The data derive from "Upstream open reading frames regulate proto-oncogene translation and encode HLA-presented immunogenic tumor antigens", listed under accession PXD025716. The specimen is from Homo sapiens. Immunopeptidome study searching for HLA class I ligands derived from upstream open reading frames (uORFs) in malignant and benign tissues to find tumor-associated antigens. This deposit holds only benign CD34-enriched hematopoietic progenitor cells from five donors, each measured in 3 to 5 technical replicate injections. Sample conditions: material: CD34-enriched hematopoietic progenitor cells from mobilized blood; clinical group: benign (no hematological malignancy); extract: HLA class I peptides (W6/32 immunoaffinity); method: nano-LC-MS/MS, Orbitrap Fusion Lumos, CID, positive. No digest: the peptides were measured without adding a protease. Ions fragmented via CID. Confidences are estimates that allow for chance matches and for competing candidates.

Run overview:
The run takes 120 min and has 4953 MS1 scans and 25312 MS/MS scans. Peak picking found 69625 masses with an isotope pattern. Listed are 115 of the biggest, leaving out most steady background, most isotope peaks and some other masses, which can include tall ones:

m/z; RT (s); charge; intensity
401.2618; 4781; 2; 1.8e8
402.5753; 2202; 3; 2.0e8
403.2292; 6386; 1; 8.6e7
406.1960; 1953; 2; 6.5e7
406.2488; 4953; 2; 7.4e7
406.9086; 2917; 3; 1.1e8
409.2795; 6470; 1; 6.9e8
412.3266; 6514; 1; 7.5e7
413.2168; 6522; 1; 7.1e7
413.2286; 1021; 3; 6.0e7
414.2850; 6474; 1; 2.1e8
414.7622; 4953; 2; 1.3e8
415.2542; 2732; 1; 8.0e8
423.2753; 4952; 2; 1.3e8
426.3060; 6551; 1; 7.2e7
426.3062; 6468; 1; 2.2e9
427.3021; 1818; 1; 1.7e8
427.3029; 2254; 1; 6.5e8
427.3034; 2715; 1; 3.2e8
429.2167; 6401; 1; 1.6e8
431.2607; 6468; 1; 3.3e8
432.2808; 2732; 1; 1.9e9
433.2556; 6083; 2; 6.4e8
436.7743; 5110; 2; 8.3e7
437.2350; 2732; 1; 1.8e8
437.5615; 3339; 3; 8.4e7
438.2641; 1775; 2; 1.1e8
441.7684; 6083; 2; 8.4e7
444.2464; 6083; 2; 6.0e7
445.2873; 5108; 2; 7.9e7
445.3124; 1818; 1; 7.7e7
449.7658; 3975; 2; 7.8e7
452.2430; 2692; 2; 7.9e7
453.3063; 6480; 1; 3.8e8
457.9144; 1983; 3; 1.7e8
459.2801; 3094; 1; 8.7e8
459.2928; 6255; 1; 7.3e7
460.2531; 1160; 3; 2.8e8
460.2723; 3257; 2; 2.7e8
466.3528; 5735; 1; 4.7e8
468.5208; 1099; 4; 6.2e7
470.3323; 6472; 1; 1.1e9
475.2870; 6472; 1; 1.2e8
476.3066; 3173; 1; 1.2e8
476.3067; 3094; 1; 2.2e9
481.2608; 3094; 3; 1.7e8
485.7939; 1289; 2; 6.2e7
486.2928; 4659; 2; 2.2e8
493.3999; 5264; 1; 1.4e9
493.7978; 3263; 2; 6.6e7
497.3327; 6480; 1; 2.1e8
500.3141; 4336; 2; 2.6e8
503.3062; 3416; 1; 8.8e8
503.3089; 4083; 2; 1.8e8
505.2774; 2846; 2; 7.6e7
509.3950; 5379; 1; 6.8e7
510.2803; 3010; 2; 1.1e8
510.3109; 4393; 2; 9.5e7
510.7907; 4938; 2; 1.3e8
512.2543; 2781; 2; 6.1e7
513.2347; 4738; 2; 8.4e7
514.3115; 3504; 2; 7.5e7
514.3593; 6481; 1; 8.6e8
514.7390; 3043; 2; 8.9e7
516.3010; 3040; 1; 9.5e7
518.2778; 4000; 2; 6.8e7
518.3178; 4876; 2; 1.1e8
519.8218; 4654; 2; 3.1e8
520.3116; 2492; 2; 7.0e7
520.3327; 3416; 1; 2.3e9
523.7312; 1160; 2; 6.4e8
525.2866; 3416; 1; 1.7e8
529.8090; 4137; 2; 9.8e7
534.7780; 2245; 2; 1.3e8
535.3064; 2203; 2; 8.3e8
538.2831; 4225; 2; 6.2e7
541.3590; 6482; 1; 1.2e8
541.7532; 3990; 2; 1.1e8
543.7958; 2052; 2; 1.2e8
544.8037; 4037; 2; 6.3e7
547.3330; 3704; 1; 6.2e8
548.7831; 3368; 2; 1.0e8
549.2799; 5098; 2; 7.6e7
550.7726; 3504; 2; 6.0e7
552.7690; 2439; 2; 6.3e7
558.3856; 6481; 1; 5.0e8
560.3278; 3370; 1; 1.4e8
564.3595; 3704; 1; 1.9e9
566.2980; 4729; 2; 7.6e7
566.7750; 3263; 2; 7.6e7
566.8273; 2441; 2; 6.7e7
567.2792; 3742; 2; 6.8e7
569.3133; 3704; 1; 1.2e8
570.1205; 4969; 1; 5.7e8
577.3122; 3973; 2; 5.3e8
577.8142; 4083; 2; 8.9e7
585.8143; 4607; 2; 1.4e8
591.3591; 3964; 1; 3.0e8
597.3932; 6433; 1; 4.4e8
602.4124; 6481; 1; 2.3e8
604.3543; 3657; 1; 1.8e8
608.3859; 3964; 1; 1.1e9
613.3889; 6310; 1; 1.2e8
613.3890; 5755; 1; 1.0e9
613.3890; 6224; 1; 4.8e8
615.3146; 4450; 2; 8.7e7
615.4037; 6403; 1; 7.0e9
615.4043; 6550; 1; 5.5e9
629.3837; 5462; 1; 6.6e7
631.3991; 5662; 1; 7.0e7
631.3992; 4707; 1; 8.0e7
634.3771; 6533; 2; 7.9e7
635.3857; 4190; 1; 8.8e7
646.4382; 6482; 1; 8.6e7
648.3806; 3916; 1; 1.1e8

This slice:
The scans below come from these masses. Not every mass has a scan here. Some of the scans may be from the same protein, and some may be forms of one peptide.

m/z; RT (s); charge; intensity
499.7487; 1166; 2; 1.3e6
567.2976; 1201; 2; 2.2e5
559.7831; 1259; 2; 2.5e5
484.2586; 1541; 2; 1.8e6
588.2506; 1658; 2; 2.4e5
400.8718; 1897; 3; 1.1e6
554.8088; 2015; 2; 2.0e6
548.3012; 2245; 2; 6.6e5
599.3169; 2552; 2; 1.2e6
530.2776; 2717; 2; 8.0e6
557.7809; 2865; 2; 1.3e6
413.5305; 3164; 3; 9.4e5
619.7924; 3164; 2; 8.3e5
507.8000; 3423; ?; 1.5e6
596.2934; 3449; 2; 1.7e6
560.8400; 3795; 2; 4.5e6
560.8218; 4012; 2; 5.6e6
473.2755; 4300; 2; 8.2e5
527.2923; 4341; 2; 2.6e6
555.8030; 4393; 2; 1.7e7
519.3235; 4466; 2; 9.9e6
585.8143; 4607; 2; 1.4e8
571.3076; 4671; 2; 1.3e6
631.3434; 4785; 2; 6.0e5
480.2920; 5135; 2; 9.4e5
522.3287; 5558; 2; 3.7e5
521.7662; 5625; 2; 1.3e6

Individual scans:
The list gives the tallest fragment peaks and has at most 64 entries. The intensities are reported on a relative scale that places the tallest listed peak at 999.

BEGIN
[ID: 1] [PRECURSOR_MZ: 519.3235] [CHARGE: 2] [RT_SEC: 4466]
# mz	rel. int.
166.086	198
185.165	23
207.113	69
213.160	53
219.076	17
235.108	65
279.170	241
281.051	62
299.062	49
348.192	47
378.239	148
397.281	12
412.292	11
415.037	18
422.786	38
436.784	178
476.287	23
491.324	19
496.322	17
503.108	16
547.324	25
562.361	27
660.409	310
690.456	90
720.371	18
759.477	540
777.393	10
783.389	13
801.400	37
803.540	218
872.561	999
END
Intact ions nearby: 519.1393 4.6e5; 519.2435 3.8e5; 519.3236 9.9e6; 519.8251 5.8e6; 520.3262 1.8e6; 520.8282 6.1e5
Peak assignments:
166.086,y1 +F
279.170,y2 +L
378.239,y3 +V
491.324,y4 +I
562.361,y5 +A
690.456,y6 +K
803.540,y7 +L
235.108,b2 +AY
348.192,b3 +L
476.287,b4 +K
547.324,b5 +A
660.409,b6 +I
759.477,b7 +V
872.561,b8 +L
436.784,b8²⁺
207.113,a2
185.165,internal-IV-CO
213.160,internal-IV
397.281,internal-AIVL
412.292,internal-KAIV
Rank 1: AYLKAIVLF
Conf.: near certain, 99%
Not ruled out: -
Source protein: Nuclear receptor subfamily 2 group C member 2 (NR2C2, P49116) (or a close relative)

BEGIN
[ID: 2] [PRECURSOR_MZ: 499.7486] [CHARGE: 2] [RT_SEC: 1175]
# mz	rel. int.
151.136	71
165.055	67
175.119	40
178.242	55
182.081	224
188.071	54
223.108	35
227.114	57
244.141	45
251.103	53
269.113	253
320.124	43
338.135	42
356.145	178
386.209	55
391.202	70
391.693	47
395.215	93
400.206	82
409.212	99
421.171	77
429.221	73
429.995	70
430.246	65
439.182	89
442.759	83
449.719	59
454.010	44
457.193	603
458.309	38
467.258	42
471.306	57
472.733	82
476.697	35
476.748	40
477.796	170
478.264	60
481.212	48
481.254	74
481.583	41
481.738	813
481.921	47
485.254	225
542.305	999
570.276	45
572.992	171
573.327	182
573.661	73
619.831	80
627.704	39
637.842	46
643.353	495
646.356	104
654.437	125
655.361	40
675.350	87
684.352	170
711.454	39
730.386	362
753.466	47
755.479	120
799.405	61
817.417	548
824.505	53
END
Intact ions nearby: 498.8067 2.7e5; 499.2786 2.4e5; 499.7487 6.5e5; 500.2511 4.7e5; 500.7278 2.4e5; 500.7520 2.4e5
Peak assignments:
182.081,y1 +Y
269.113,y2 +S
356.145,y3 +S
457.193,y4 +T
570.276,y5 +I
244.141,b2 +SR
429.221,b4 +NA
542.305,b5 +I
643.353,b6 +T
730.386,b7 +S
817.417,b8 +S
409.212,b8²⁺
251.103,y2-H2O
338.135,y3-H2O
439.182,y4-H2O
227.114,b2-NH3
799.405,b8-H2O
400.206,b8-H2O²⁺
Rank 1: SRNAITSSY
Conf.: near certain, 99%
Not ruled out: -
Source protein: Nuclear envelope pore membrane protein POM 121 (POM121, Q96HA1) (or a close relative)

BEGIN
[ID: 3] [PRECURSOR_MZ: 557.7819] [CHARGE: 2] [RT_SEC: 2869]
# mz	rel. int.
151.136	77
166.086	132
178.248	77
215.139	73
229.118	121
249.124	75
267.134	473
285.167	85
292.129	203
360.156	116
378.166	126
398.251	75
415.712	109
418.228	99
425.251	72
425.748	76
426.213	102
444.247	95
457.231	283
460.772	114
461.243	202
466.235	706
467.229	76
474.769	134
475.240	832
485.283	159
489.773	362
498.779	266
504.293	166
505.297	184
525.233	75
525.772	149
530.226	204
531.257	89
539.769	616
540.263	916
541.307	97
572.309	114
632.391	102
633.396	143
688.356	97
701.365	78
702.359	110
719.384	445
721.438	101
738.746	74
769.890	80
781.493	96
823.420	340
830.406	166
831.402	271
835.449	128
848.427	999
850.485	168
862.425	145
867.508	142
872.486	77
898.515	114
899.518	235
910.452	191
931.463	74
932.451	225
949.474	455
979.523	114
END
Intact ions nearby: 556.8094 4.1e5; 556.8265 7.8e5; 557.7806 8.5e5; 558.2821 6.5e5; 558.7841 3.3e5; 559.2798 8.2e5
Peak assignments:
166.086,y1 +F
267.134,y2 +T
285.167,b2 +QR
398.251,b3 +I
485.283,b4 +S
719.384,b6 +SF
848.427,b7 +E
949.474,b8 +T
475.240,b8²⁺
249.124,y2-H2O
378.166,y3-H2O
525.233,y4-H2O
702.359,b6-NH3
831.402,b7-NH3
415.712,b7-H2O²⁺
931.463,b8-H2O
932.451,b8-NH3
466.235,b8-H2O²⁺
Rank 1: QRISSFETF
Conf.: near certain, 99%
Not ruled out: -
Source protein: Pro-interleukin-16 (IL16, Q14005)

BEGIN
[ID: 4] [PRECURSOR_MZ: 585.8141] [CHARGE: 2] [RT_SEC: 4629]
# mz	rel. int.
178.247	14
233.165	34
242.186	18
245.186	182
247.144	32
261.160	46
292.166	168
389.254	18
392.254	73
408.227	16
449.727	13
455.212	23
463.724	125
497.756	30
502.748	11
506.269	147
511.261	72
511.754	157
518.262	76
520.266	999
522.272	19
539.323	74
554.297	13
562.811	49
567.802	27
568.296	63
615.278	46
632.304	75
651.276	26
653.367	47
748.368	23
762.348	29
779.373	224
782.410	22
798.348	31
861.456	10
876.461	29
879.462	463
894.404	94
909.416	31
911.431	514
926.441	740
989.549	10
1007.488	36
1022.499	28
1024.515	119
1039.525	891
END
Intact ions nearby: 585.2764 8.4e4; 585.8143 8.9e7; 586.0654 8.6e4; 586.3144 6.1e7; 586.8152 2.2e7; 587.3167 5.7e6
Peak assignments:
245.186,y2 +LL
392.254,y3 +F
539.323,y4 +F
653.367,y5 +N
782.410,y6 +E
879.462,y7 +P
292.166,b2 +KY
518.262,b4 +PE
632.304,b5 +N
779.373,b6 +F
926.441,b7 +F
463.724,b7²⁺
1039.525,b8 +L
520.266,b8²⁺
861.456,y7-H2O
1024.515,y8-H2O
615.278,b5-NH3
762.348,b6-NH3
909.416,b7-NH3
455.212,b7-NH3²⁺
1022.499,b8-NH3
511.261,b8-H2O²⁺
511.754,b8-NH3²⁺
233.165,internal-FL-CO
261.160,internal-FL
408.227,internal-FFL
522.272,internal-NFFL
748.368,internal-PENFFL
Rank 1: KYPENFFLL
Conf.: near certain, 99%
Not ruled out: -
Source protein: Serine/threonine-protein phosphatase PP1-beta catalytic subunit (PPP1CB, P62140) (or a close relative)

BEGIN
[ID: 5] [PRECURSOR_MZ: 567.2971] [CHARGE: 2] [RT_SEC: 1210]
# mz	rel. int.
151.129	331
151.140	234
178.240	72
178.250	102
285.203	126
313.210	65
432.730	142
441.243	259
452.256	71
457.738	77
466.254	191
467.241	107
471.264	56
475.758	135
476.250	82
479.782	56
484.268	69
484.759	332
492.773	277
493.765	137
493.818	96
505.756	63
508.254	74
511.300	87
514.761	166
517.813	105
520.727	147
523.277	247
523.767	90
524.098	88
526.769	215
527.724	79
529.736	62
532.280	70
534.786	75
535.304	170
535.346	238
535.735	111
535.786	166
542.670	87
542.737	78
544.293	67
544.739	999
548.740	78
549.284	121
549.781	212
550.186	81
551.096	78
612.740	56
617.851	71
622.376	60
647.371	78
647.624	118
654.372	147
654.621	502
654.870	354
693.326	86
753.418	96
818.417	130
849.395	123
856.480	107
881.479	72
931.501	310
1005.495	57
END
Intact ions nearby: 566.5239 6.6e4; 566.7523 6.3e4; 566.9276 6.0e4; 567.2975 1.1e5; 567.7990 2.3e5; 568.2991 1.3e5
Peak assignments:
849.395,y7
1005.495,y8 +R
285.203,b2 +KR
535.346,b4 +HL
622.376,b5 +S
753.418,b6 +M
881.479,b7 +Q
441.243,b7²⁺
484.759,b8²⁺ +S
432.730,b7-NH3²⁺
475.758,b8-H2O²⁺
476.250,b8-NH3²⁺
Rank 1: KRHLSMQSF
Conf.: near certain, 99%
Not ruled out: -
Source protein: Ninein (NIN, Q8N4C6)

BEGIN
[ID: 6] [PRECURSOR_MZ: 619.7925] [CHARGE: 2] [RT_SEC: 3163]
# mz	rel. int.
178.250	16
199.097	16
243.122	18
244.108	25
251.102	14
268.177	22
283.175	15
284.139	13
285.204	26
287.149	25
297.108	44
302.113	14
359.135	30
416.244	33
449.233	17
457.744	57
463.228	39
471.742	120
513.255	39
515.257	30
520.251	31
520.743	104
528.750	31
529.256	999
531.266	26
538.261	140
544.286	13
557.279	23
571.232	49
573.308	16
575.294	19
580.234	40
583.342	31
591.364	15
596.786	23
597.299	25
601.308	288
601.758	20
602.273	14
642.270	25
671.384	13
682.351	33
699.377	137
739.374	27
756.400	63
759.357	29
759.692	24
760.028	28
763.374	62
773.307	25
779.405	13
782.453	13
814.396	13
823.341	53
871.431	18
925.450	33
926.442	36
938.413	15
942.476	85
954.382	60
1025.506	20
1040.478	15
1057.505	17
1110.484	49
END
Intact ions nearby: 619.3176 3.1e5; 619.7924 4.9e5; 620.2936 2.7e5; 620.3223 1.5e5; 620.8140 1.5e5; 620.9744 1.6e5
Peak assignments:
297.108,y2 +DY
823.341,y6
954.382,y7 +M
1110.484,y8 +R
285.204,b2 +KR
416.244,b3 +M
699.377,b5 +PW
756.400,b6 +G
942.476,b7 +W
471.742,b7²⁺
1057.505,b8 +D
529.256,b8²⁺
268.177,b2-NH3
682.351,b5-NH3
739.374,b6-NH3
925.450,b7-NH3
463.228,b7-NH3²⁺
1040.478,b8-NH3
520.251,b8-H2O²⁺
520.743,b8-NH3²⁺
671.384,a5
244.108,internal-WG
284.139,internal-PW
302.113,internal-WD
359.135,internal-GWD
642.270,internal-PWGWD
Rank 1: KRMPWGWDY
Conf.: near certain, 99%
Not ruled out: -
Source protein: SWI/SNF-related matrix-associated actin-dependent regulator of chromatin subfamily A-like protein 1 (SMARCAL1, Q9NZC9)

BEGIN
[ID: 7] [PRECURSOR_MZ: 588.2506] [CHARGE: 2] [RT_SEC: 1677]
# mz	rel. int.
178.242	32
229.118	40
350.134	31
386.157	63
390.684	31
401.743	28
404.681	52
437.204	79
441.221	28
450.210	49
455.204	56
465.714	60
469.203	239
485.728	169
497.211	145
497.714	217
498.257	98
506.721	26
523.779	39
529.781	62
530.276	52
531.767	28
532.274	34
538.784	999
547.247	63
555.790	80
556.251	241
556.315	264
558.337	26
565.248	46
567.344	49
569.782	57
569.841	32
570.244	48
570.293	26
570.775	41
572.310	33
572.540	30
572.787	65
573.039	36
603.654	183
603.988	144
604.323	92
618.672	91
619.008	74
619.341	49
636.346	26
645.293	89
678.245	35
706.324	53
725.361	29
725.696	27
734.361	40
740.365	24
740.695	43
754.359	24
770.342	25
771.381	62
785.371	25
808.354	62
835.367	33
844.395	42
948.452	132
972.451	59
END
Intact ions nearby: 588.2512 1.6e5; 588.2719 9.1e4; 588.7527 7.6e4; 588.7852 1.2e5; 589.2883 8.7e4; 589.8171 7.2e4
Peak assignments:
678.245,y5
498.257,b4
645.293,b5 +M[Oxidation]
808.354,b6 +Y
404.681,b6²⁺
469.203,b7²⁺ +E
497.714,b8²⁺ +G
350.134,y3-H2O
556.251,precursor-CH4SO²⁺
Rank 1: GRFHM[Oxidation]YEGY
Conf.: near certain, 99%
Not ruled out: -
Source protein: Purine nucleoside phosphorylase (PNP, P00491)

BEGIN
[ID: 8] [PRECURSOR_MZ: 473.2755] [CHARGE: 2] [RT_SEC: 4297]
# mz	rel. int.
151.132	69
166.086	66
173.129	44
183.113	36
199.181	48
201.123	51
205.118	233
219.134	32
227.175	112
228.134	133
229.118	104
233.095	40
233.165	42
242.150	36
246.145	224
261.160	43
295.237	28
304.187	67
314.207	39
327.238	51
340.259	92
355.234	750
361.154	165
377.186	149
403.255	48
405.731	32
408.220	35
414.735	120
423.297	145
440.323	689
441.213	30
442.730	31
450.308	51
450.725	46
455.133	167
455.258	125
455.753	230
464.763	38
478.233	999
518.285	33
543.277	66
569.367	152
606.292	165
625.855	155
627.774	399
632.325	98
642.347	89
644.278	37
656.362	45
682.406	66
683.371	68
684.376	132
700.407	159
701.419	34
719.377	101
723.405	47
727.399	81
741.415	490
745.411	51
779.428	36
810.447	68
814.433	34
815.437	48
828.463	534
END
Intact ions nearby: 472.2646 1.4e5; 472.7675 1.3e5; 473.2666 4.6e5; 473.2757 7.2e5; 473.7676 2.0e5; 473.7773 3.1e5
Peak assignments:
246.145,y2 +QV
377.186,y3 +M
478.233,y4 +T
606.292,y6 +GA
719.377,y7 +I
227.175,b2 +LL
340.259,b3 +I
569.367,b6 +GAT
700.407,b7 +M
828.463,b8 +Q
228.134,y2-H2O
229.118,y2-NH3
815.437,y8-NH3
450.308,b5-H2O
810.447,b8-H2O
199.181,a2
464.763,precursor-NH3²⁺
242.150,internal-IGA
355.234,internal-LIGA
361.154,internal-TMQ
Rank 1: LLIGATMQV
Conf.: near certain, 99%
Not ruled out: -
Source protein: Nuclear pore membrane glycoprotein 210 (NUP210, Q8TEM1)
Another precursor seems to contribute: SLLGGDVVSV (2+, m/z 473.27): b2 201.123, y2 205.118, y3 304.187, b3 314.207, y4 403.255, y5 518.285, b6 543.277, y7 632.325, b7 642.347, b8 741.415, y8 745.411

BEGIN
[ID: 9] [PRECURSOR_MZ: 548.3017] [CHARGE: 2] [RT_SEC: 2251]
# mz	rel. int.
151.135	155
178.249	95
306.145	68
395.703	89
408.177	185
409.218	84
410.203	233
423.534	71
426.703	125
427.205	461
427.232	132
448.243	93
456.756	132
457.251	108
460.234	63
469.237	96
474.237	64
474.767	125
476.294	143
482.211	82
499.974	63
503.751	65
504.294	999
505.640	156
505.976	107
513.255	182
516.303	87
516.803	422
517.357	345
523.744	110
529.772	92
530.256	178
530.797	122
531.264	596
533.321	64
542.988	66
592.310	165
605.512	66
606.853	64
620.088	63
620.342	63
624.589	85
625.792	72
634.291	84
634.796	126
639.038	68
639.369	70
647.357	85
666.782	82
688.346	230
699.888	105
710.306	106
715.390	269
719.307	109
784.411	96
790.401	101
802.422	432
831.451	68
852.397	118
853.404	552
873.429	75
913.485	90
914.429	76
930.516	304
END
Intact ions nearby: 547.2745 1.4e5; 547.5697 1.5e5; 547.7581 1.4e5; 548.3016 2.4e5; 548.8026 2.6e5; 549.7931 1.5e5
Peak assignments:
592.310,y5
504.294,b4
715.390,b6 +PN
802.422,b7 +S
930.516,b8 +K
784.411,b7-H2O
913.485,b8-NH3
456.756,b8-H2O²⁺
457.251,b8-NH3²⁺
427.232,internal-PNSK
Rank 1: SRLFPNSKF
Conf.: near certain, 99%
Not ruled out: -
Source protein: Protein-tyrosine sulfotransferase 2 (TPST2, O60704)

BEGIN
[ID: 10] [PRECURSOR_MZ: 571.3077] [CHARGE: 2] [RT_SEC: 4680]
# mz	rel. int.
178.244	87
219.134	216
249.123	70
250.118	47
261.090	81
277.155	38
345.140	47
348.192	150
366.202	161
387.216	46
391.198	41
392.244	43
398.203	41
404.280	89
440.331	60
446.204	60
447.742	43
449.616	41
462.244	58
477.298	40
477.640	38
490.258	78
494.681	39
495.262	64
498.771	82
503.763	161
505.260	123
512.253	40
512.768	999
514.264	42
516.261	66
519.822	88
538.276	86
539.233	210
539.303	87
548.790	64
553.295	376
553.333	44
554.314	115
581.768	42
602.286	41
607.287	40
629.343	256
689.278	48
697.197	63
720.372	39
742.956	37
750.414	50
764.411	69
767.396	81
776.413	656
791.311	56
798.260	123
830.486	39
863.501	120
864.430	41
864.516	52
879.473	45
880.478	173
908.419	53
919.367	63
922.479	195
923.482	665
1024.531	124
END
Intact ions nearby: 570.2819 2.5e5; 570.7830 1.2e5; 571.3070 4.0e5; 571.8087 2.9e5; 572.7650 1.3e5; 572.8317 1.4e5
Peak assignments:
219.134,y2 +TV
366.202,y3 +F
387.216,b3 +RVM
516.261,b4 +E
629.343,b5 +L
776.413,b6 +F
923.482,b7 +F
462.244,b7²⁺
1024.531,b8 +T
512.768,b8²⁺
348.192,y3-H2O
495.262,y4-H2O
250.118,b4-NH3²⁺
503.763,b8-H2O²⁺
249.123,internal-FT
261.090,internal-ME
Rank 1: RVMELFFTV
Conf.: near certain, 99%
Not ruled out: -
Source protein: Exportin-4 (XPO4, Q9C0E2)

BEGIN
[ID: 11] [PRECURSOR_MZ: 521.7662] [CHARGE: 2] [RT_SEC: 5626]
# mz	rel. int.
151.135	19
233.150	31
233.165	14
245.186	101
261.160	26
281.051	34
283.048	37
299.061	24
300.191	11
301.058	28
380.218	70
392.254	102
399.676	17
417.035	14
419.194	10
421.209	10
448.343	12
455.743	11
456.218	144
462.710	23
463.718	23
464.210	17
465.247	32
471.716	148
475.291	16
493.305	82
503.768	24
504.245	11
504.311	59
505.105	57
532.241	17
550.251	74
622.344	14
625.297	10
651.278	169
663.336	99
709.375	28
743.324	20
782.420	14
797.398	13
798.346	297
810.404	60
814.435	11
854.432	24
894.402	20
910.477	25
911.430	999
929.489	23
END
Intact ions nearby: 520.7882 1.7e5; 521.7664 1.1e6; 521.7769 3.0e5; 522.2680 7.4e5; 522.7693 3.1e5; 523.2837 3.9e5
Relative to scan 4, this peptide measures about 128.10 Da lighter. Recurring here: that scan's y2 and y3. Shifted by that mass: that scan's b6 to 651.278 (b5 here), b7 to 798.346 (b6 here), b8 to 911.430 (b7 here).
Peak assignments:
245.186,y2 +LL
392.254,y3 +F
651.278,b5
798.346,b6 +F
911.430,b7 +L
894.402,b7-NH3
233.165,internal-FL-CO
261.160,internal-FL
Rank 1: YPENFFLL
Conf.: very likely, 95%
Not ruled out: SWFETFII - long shot, 5%
The fragments do not clearly separate these candidates.
Source protein: Serine/threonine-protein phosphatase PP1-beta catalytic subunit (PPP1CB, P62140) (or a close relative)

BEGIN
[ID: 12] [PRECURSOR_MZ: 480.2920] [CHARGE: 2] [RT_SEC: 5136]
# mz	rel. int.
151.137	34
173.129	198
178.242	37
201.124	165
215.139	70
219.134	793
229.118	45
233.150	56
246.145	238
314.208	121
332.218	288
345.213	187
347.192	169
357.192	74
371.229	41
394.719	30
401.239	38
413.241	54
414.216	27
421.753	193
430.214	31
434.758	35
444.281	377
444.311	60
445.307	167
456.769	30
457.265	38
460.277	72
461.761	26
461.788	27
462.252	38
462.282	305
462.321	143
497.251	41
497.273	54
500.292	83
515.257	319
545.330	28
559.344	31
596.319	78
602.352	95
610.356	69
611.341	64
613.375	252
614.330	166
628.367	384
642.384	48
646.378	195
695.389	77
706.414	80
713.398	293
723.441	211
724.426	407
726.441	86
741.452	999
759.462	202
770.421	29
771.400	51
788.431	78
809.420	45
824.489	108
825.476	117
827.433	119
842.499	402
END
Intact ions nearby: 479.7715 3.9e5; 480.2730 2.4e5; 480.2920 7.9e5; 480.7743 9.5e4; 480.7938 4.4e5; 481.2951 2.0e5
Peak assignments:
219.134,y2 +TV
332.218,y3 +I
445.307,y4 +L
559.344,y5 +N
646.378,y6 +S
759.462,y7 +I
201.124,b2 +SI
314.208,b3 +I
401.239,b4 +S
628.367,b6 +NL
741.452,b7 +I
842.499,b8 +T
497.273,b5-H2O
610.356,b6-H2O
611.341,b6-NH3
723.441,b7-H2O
724.426,b7-NH3
824.489,b8-H2O
825.476,b8-NH3
173.129,a2
215.139,internal-IT
Rank 1: SIISNLITV
Conf.: near certain, 99%
Not ruled out: -
Source protein: Exportin-4 (XPO4, Q9C0E2)
Another precursor seems to contribute: GLWGTVVNI (2+, m/z 479.77): y2 246.145, y3 345.213, b3 357.192, b4 414.216, y4 444.281, y5 545.330, y6 602.352, b6 614.330, b7 713.398, y7 788.431

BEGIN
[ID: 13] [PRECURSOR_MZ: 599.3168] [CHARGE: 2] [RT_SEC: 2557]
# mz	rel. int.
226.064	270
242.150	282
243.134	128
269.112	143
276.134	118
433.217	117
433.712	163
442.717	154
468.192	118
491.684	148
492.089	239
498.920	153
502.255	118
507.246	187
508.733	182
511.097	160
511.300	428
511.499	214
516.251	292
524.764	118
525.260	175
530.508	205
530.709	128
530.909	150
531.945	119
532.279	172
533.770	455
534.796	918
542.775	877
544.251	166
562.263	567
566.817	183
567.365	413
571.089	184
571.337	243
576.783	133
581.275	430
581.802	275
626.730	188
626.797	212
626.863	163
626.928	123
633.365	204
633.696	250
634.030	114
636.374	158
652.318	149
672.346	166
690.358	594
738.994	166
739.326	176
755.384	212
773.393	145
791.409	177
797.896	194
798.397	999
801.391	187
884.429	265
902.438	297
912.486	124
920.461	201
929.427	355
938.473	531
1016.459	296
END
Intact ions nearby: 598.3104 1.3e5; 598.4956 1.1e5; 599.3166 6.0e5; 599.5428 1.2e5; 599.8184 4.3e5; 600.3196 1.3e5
Peak assignments:
636.374,y5
912.486,y7 +FE
534.796,y8²⁺ +R
433.217,b3 +ERF
562.263,b4 +E
690.358,b5 +K
791.409,b6 +T
938.473,b7 +F
533.770,b8²⁺ +Q
242.150,y2-H2O
243.134,y2-NH3
544.251,b4-H2O
672.346,b5-H2O
773.393,b6-H2O
920.461,b7-H2O
524.764,b8-H2O²⁺
525.260,b8-NH3²⁺
Rank 1: ERFEKTFQL
Conf.: near certain, 99%
Not ruled out: -
Source protein: Mannosyl-oligosaccharide glucosidase (MOGS, Q13724)

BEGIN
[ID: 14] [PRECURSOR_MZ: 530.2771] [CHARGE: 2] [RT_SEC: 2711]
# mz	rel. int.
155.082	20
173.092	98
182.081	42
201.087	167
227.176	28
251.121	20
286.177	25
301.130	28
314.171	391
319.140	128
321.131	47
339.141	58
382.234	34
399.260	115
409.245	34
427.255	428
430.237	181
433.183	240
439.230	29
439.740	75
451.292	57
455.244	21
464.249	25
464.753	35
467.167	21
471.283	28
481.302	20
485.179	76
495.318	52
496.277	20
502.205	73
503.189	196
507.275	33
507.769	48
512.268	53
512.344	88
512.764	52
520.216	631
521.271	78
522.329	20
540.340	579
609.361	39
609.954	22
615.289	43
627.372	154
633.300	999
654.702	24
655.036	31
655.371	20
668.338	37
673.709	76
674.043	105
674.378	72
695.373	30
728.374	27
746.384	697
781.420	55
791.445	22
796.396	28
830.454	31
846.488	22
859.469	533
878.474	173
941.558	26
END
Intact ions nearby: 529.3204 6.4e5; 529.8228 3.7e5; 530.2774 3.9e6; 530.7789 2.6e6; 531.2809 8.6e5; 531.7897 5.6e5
Peak assignments:
182.081,y1 +Y
319.140,y2 +H
433.183,y3 +N
520.216,y4 +S
633.300,y5 +L
746.384,y6 +L
859.469,y7 +I
430.237,y7²⁺
201.087,b2 +AE
314.171,b3 +I
427.255,b4 +L
540.340,b5 +L
627.372,b6 +S
878.474,b8 +NH
439.740,b8²⁺
301.130,y2-H2O
502.205,y4-H2O
503.189,y4-NH3
615.289,y5-H2O
728.374,y6-H2O
409.245,b4-H2O
522.329,b5-H2O
609.361,b6-H2O
173.092,a2
286.177,a3
399.260,a4
512.344,a5
521.271,precursor-H2O²⁺
227.176,internal-IL
321.131,internal-SNH-H2O
339.141,internal-SNH
Rank 1: AEILLSNHY
Conf.: near certain, 99%
Not ruled out: -
Source protein: Nuclear pore membrane glycoprotein 210 (NUP210, Q8TEM1)

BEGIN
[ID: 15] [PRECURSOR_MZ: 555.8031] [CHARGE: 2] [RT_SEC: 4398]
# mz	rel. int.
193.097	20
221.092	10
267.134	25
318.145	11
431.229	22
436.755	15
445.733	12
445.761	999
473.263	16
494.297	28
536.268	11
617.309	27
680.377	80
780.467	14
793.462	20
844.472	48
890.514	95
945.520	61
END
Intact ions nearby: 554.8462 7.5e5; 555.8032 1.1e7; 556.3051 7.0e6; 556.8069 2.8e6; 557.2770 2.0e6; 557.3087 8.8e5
Peak assignments:
267.134,y2 +TF
494.297,y4 +KV
680.377,y5 +W
793.462,y6 +L
890.514,y7 +P
445.761,y7²⁺
221.092,b2 +GY
318.145,b3 +P
431.229,b4 +L
617.309,b5 +W
844.472,b7 +KV
945.520,b8 +T
473.263,b8²⁺
436.755,y7-H2O²⁺
193.097,a2
Rank 1: GYPLWKVTF
Conf.: near certain, 99%
Not ruled out: -
Source protein: Purine nucleoside phosphorylase (PNP, P00491)

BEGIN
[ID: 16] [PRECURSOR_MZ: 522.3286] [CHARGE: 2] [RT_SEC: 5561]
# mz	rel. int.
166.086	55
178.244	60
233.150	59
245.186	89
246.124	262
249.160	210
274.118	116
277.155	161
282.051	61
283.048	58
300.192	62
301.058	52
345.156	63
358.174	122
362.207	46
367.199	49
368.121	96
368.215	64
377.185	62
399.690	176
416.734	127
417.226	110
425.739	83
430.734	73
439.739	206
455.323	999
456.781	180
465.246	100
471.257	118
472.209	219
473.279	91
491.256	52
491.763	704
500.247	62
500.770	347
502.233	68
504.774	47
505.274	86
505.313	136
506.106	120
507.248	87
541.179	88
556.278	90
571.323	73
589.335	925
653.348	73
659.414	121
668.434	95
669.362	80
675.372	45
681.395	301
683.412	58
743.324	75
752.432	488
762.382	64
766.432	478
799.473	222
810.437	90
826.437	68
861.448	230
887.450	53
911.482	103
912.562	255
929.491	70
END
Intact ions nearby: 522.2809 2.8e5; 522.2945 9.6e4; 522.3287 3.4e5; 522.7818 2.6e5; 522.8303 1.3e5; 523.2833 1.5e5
Peak assignments:
245.186,y2 +LL
455.323,y4 +PI
589.335,b5
799.473,b7 +PI
912.562,b8 +L
571.323,b5-H2O
669.362,b6-NH3
Rank 1: IFLSQPILL
Conf.: toss-up, 60%
Not ruled out: other - toss-up, 40%
Source protein: Serine/threonine-protein phosphatase PP1-beta catalytic subunit (PPP1CB, P62140) (or a close relative), if the peptide is right

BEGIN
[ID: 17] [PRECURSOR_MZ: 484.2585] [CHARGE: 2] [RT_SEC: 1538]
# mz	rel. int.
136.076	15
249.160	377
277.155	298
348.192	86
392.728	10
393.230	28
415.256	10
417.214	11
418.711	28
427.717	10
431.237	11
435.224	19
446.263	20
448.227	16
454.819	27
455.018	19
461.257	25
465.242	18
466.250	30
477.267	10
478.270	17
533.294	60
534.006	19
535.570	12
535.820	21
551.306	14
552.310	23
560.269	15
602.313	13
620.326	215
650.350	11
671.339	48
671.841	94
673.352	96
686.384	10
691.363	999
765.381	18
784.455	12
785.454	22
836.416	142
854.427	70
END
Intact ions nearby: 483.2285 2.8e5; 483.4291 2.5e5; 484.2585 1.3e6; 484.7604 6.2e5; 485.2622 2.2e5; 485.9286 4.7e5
Peak assignments:
446.263,y4
533.294,y5 +S
620.326,y6 +S
691.363,y7 +A
854.427,y8 +Y
427.717,y8²⁺
277.155,b2 +IY
348.192,b3 +A
435.224,b4 +S
650.350,b6 +SK
765.381,b7 +D
836.416,b8 +A
418.711,b8²⁺
602.313,y6-H2O
673.352,y7-H2O
417.214,b4-H2O
249.160,a2
136.076,immonium Y
Rank 1: IYASSKDAI
Conf.: near certain, 99%
Not ruled out: -
Source protein: Cofilin-1 (CFL1, P23528) (or a close relative)

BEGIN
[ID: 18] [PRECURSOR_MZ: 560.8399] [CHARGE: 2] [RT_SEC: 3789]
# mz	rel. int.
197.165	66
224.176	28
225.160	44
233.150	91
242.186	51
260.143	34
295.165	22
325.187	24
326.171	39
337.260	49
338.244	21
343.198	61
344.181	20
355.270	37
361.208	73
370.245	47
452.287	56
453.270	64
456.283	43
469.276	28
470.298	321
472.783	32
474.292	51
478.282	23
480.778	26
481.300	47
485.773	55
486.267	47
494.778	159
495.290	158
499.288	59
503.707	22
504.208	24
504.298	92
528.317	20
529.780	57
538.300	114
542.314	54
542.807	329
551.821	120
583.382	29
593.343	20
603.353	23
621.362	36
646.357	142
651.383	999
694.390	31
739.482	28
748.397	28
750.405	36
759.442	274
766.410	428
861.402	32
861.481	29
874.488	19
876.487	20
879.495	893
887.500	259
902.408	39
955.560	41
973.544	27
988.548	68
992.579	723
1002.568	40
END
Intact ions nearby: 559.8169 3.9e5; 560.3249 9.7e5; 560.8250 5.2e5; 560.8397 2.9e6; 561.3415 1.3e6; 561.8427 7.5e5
Peak assignments:
295.165,y2 +YL
538.300,y4 +RS
651.383,y5 +I
766.410,y6 +D
879.495,y7 +L
992.579,y8 +L
242.186,b2 +KL
355.270,b3 +L
470.298,b4 +D
583.382,b5 +I
739.482,b6 +R
370.245,b6²⁺
495.290,b8²⁺ +SY
748.397,y6-H2O
861.481,y7-H2O
224.176,b2-H2O
225.160,b2-NH3
337.260,b3-H2O
338.244,b3-NH3
452.287,b4-H2O
453.270,b4-NH3
Rank 1: KLLDIRSYL
Conf.: near certain, 99%
Not ruled out: -
Source protein: 26S proteasome non-ATPase regulatory subunit 7 (PSMD7, P51665)
Another precursor seems to contribute: KLQEFLQTL (2+, m/z 560.32): y2 233.150, y3 361.208, y4 474.292, b4 499.288, y5 621.362, b5 646.357, y6 750.405, b6 759.442, b7 887.500, b8 988.548

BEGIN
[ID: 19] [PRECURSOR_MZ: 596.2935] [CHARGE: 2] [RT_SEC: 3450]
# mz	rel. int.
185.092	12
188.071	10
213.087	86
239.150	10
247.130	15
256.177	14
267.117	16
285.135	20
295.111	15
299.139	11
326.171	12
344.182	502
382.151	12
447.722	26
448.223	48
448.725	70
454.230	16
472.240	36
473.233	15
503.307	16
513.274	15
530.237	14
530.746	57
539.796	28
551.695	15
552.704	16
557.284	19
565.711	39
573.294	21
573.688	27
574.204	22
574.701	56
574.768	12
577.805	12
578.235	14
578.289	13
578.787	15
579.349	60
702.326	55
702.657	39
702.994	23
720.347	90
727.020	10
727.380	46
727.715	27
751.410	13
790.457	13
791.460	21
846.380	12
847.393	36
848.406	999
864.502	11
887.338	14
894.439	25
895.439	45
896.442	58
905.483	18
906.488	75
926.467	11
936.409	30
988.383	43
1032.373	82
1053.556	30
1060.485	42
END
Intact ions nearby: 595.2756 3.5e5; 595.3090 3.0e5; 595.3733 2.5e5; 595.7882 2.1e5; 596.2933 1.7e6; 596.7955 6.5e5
Peak assignments:
247.130,y2 +DI
344.182,y3 +P
472.240,y4 +Q
936.409,y7 +WDY
256.177,b2 +VR
557.284,b4 +WD
720.347,b5 +Y
848.406,b6 +Q
473.233,b7²⁺ +P
1060.485,b8 +D
530.746,b8²⁺
326.171,y3-H2O
454.230,y4-H2O
239.150,b2-NH3
185.092,internal-PD-CO
213.087,internal-PD
Rank 1: VRWDYQPDI
Conf.: near certain, 99%
Not ruled out: -
Source protein: E3 ubiquitin-protein ligase RNF113A (RNF113A, O15541) (or a close relative)

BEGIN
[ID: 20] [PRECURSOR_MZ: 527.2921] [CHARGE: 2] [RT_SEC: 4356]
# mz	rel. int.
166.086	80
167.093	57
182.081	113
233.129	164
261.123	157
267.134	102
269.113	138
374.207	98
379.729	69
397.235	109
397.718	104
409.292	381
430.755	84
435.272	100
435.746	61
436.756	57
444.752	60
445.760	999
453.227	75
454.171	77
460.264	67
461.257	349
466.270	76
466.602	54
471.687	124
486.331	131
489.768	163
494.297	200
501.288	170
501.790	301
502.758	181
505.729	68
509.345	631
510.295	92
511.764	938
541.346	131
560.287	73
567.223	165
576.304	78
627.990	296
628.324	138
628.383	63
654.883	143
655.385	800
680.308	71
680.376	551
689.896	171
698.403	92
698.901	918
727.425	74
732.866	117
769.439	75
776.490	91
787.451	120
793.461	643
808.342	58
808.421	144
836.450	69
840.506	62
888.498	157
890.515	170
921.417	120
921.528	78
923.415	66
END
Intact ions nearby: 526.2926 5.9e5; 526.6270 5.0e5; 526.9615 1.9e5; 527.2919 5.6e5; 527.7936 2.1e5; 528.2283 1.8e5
Compared with scan 15, this peptide measures about 57.02 Da lighter. The peaks in common include that scan's y2, y4, y5, y6, y7 and y7²⁺. Shifted by that mass: scan 15's b3 to 261.123 (b2 here), b4 to 374.207 (b3 here), b5 to 560.287 (b4 here), b7 to 787.451 (b6 here), b8 to 888.498 (b7 here).
Peak assignments:
166.086,y1 +F
267.134,y2 +T
494.297,y4 +KV
680.376,y5 +W
793.461,y6 +L
397.235,y6²⁺
890.515,y7 +P
445.760,y7²⁺
261.123,b2 +YP
374.207,b3 +L
560.287,b4 +W
787.451,b6 +KV
888.498,b7 +T
444.752,b7²⁺
436.756,y7-H2O²⁺
769.439,b6-H2O
435.746,b7-H2O²⁺
233.129,a2
Rank 1: YPLWKVTF
Conf.: near certain, 99%
Not ruled out: -
Source protein: Purine nucleoside phosphorylase (PNP, P00491)

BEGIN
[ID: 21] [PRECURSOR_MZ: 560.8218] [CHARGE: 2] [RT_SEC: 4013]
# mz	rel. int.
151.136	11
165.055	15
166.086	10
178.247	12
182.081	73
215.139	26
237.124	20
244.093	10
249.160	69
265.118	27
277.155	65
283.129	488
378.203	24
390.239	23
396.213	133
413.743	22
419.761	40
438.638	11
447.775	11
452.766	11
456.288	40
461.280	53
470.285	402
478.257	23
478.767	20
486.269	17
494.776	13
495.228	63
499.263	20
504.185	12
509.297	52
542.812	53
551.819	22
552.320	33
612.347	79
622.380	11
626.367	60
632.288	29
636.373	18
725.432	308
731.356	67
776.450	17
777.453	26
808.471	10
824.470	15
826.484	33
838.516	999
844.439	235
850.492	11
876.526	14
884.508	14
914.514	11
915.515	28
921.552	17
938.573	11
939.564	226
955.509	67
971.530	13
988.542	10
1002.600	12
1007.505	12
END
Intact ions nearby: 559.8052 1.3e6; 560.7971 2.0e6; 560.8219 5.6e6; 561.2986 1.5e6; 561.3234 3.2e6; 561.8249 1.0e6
Peak assignments:
182.081,y1 +Y
283.129,y2 +T
396.213,y3 +I
509.297,y4 +L
622.380,y5 +L
850.492,y7 +LD
499.263,b4
612.347,b5 +L
725.432,b6 +L
838.516,b7 +I
419.761,b7²⁺
939.564,b8 +T
470.285,b8²⁺
265.118,y2-H2O
378.203,y3-H2O
921.552,b8-H2O
461.280,b8-H2O²⁺
551.819,precursor-H2O²⁺
215.139,internal-IT
Rank 1: NRLDLLITY
Conf.: near certain, 99%
Not ruled out: -
Source protein: Caspase-8 (CASP8, Q14790)

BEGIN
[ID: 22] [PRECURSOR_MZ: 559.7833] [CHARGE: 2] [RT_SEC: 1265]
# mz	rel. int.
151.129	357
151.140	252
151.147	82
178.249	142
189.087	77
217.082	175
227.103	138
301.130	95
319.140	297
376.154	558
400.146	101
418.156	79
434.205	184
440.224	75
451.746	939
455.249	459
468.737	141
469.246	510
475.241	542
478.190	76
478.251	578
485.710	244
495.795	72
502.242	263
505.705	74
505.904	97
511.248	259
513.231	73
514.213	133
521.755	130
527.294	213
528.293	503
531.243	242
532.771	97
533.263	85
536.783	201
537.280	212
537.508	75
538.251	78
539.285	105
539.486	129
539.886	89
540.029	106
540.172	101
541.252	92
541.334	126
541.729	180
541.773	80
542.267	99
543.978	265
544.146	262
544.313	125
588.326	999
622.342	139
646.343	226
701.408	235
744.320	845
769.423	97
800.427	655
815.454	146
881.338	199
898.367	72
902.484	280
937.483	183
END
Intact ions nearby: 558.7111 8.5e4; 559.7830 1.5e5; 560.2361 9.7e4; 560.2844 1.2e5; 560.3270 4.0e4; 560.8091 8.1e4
Peak assignments:
319.140,y2 +HY
475.241,y3 +R
588.326,y4 +I
701.408,y5 +I
815.454,y6 +N
902.484,y7 +S
451.746,y7²⁺
217.082,b2 +SE
418.156,b4 +SN
531.243,b5 +I
800.427,b7 +IR
937.483,b8 +H
469.246,b8²⁺
301.130,y2-H2O
400.146,b4-H2O
513.231,b5-H2O
514.213,b5-NH3
189.087,a2
Rank 1: SESNIIRHY
Conf.: near certain, 99%
Not ruled out: -
Source protein: Zinc finger protein 292 (ZNF292, O60281)

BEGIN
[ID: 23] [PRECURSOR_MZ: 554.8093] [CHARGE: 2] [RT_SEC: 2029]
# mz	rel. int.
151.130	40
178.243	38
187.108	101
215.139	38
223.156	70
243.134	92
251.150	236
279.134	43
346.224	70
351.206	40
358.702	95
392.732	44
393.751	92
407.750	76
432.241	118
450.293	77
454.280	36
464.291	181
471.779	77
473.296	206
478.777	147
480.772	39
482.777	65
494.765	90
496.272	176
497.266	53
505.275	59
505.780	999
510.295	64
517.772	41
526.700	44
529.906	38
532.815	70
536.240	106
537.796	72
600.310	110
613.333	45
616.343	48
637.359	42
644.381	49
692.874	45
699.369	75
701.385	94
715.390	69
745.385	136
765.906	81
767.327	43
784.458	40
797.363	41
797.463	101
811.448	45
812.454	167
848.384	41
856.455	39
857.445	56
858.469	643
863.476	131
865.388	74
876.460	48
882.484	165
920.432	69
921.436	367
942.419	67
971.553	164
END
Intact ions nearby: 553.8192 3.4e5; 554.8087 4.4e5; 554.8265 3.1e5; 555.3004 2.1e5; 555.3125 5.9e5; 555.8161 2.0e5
Peak assignments:
616.343,y5
745.385,y6 +E
858.469,y7 +L
971.553,y8 +L
251.150,b2 +HL
863.476,b7
432.241,b7²⁺
496.272,b8²⁺ +Q
346.224,b3-H2O
223.156,a2
Rank 1: HLLERVDQV
Conf.: near certain, 99%
Not ruled out: -
Source protein: Ninein (NIN, Q8N4C6)

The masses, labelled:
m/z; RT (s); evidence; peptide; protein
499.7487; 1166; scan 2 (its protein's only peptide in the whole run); SRNAITSSY; POM121 (or a close relative) (rests on one peptide)
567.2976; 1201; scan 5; KRHLSMQSF; NIN
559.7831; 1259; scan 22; SESNIIRHY; ZNF292
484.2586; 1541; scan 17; IYASSKDAI; CFL1 (or a close relative)
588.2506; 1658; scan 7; GRFHM[Oxidation]YEGY; PNP
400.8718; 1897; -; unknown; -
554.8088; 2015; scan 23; HLLERVDQV; NIN
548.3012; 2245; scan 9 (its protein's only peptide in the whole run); SRLFPNSKF; TPST2 (rests on one peptide)
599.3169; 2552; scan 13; ERFEKTFQL; MOGS
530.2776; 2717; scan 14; AEILLSNHY; NUP210
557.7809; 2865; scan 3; QRISSFETF; IL16
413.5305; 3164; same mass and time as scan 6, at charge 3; KRMPWGWDY; SMARCAL1
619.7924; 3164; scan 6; KRMPWGWDY; SMARCAL1
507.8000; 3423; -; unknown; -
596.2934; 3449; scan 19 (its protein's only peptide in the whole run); VRWDYQPDI; RNF113A (or a close relative) (rests on one peptide)
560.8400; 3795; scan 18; KLLDIRSYL; PSMD7
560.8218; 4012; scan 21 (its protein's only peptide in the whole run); NRLDLLITY; CASP8 (rests on one peptide)
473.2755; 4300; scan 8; LLIGATMQV; NUP210
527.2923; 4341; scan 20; YPLWKVTF; PNP
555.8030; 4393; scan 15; GYPLWKVTF; PNP
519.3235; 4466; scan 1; AYLKAIVLF; NR2C2 (or a close relative)
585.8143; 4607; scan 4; KYPENFFLL; PPP1CB (or a close relative)
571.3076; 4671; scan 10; RVMELFFTV; XPO4
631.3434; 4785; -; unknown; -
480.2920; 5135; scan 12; SIISNLITV; XPO4
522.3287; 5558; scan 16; IFLSQPILL (uncertain); PPP1CB (or a close relative), if the peptide is right
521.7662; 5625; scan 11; YPENFFLL; PPP1CB (or a close relative)

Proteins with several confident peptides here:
- Scans 4 and 11: 2 peptides of Serine/threonine-protein phosphatase PP1-beta catalytic subunit (PPP1CB, P62140). These scans cover residues 112-120 of its 327 residues. Each could also come from a close relative. Scan 16 may belong here too.
- Scans 5 and 23: 2 peptides of Ninein (NIN, Q8N4C6). These scans cover residues 265-273 and 371-379 of its 2090 residues.
- Scans 7, 15 and 20: 3 peptides of Purine nucleoside phosphorylase (PNP, P00491). These scans cover residues 83-98 of its 289 residues.
- Scans 8 and 14: 2 peptides of Nuclear pore membrane glycoprotein 210 (NUP210, Q8TEM1). These scans cover residues 1090-1098 and 1696-1704 of its 1887 residues.
- Scans 10 and 12: 2 peptides of Exportin-4 (XPO4, Q9C0E2). These scans cover residues 273-281 and 346-354 of its 1151 residues.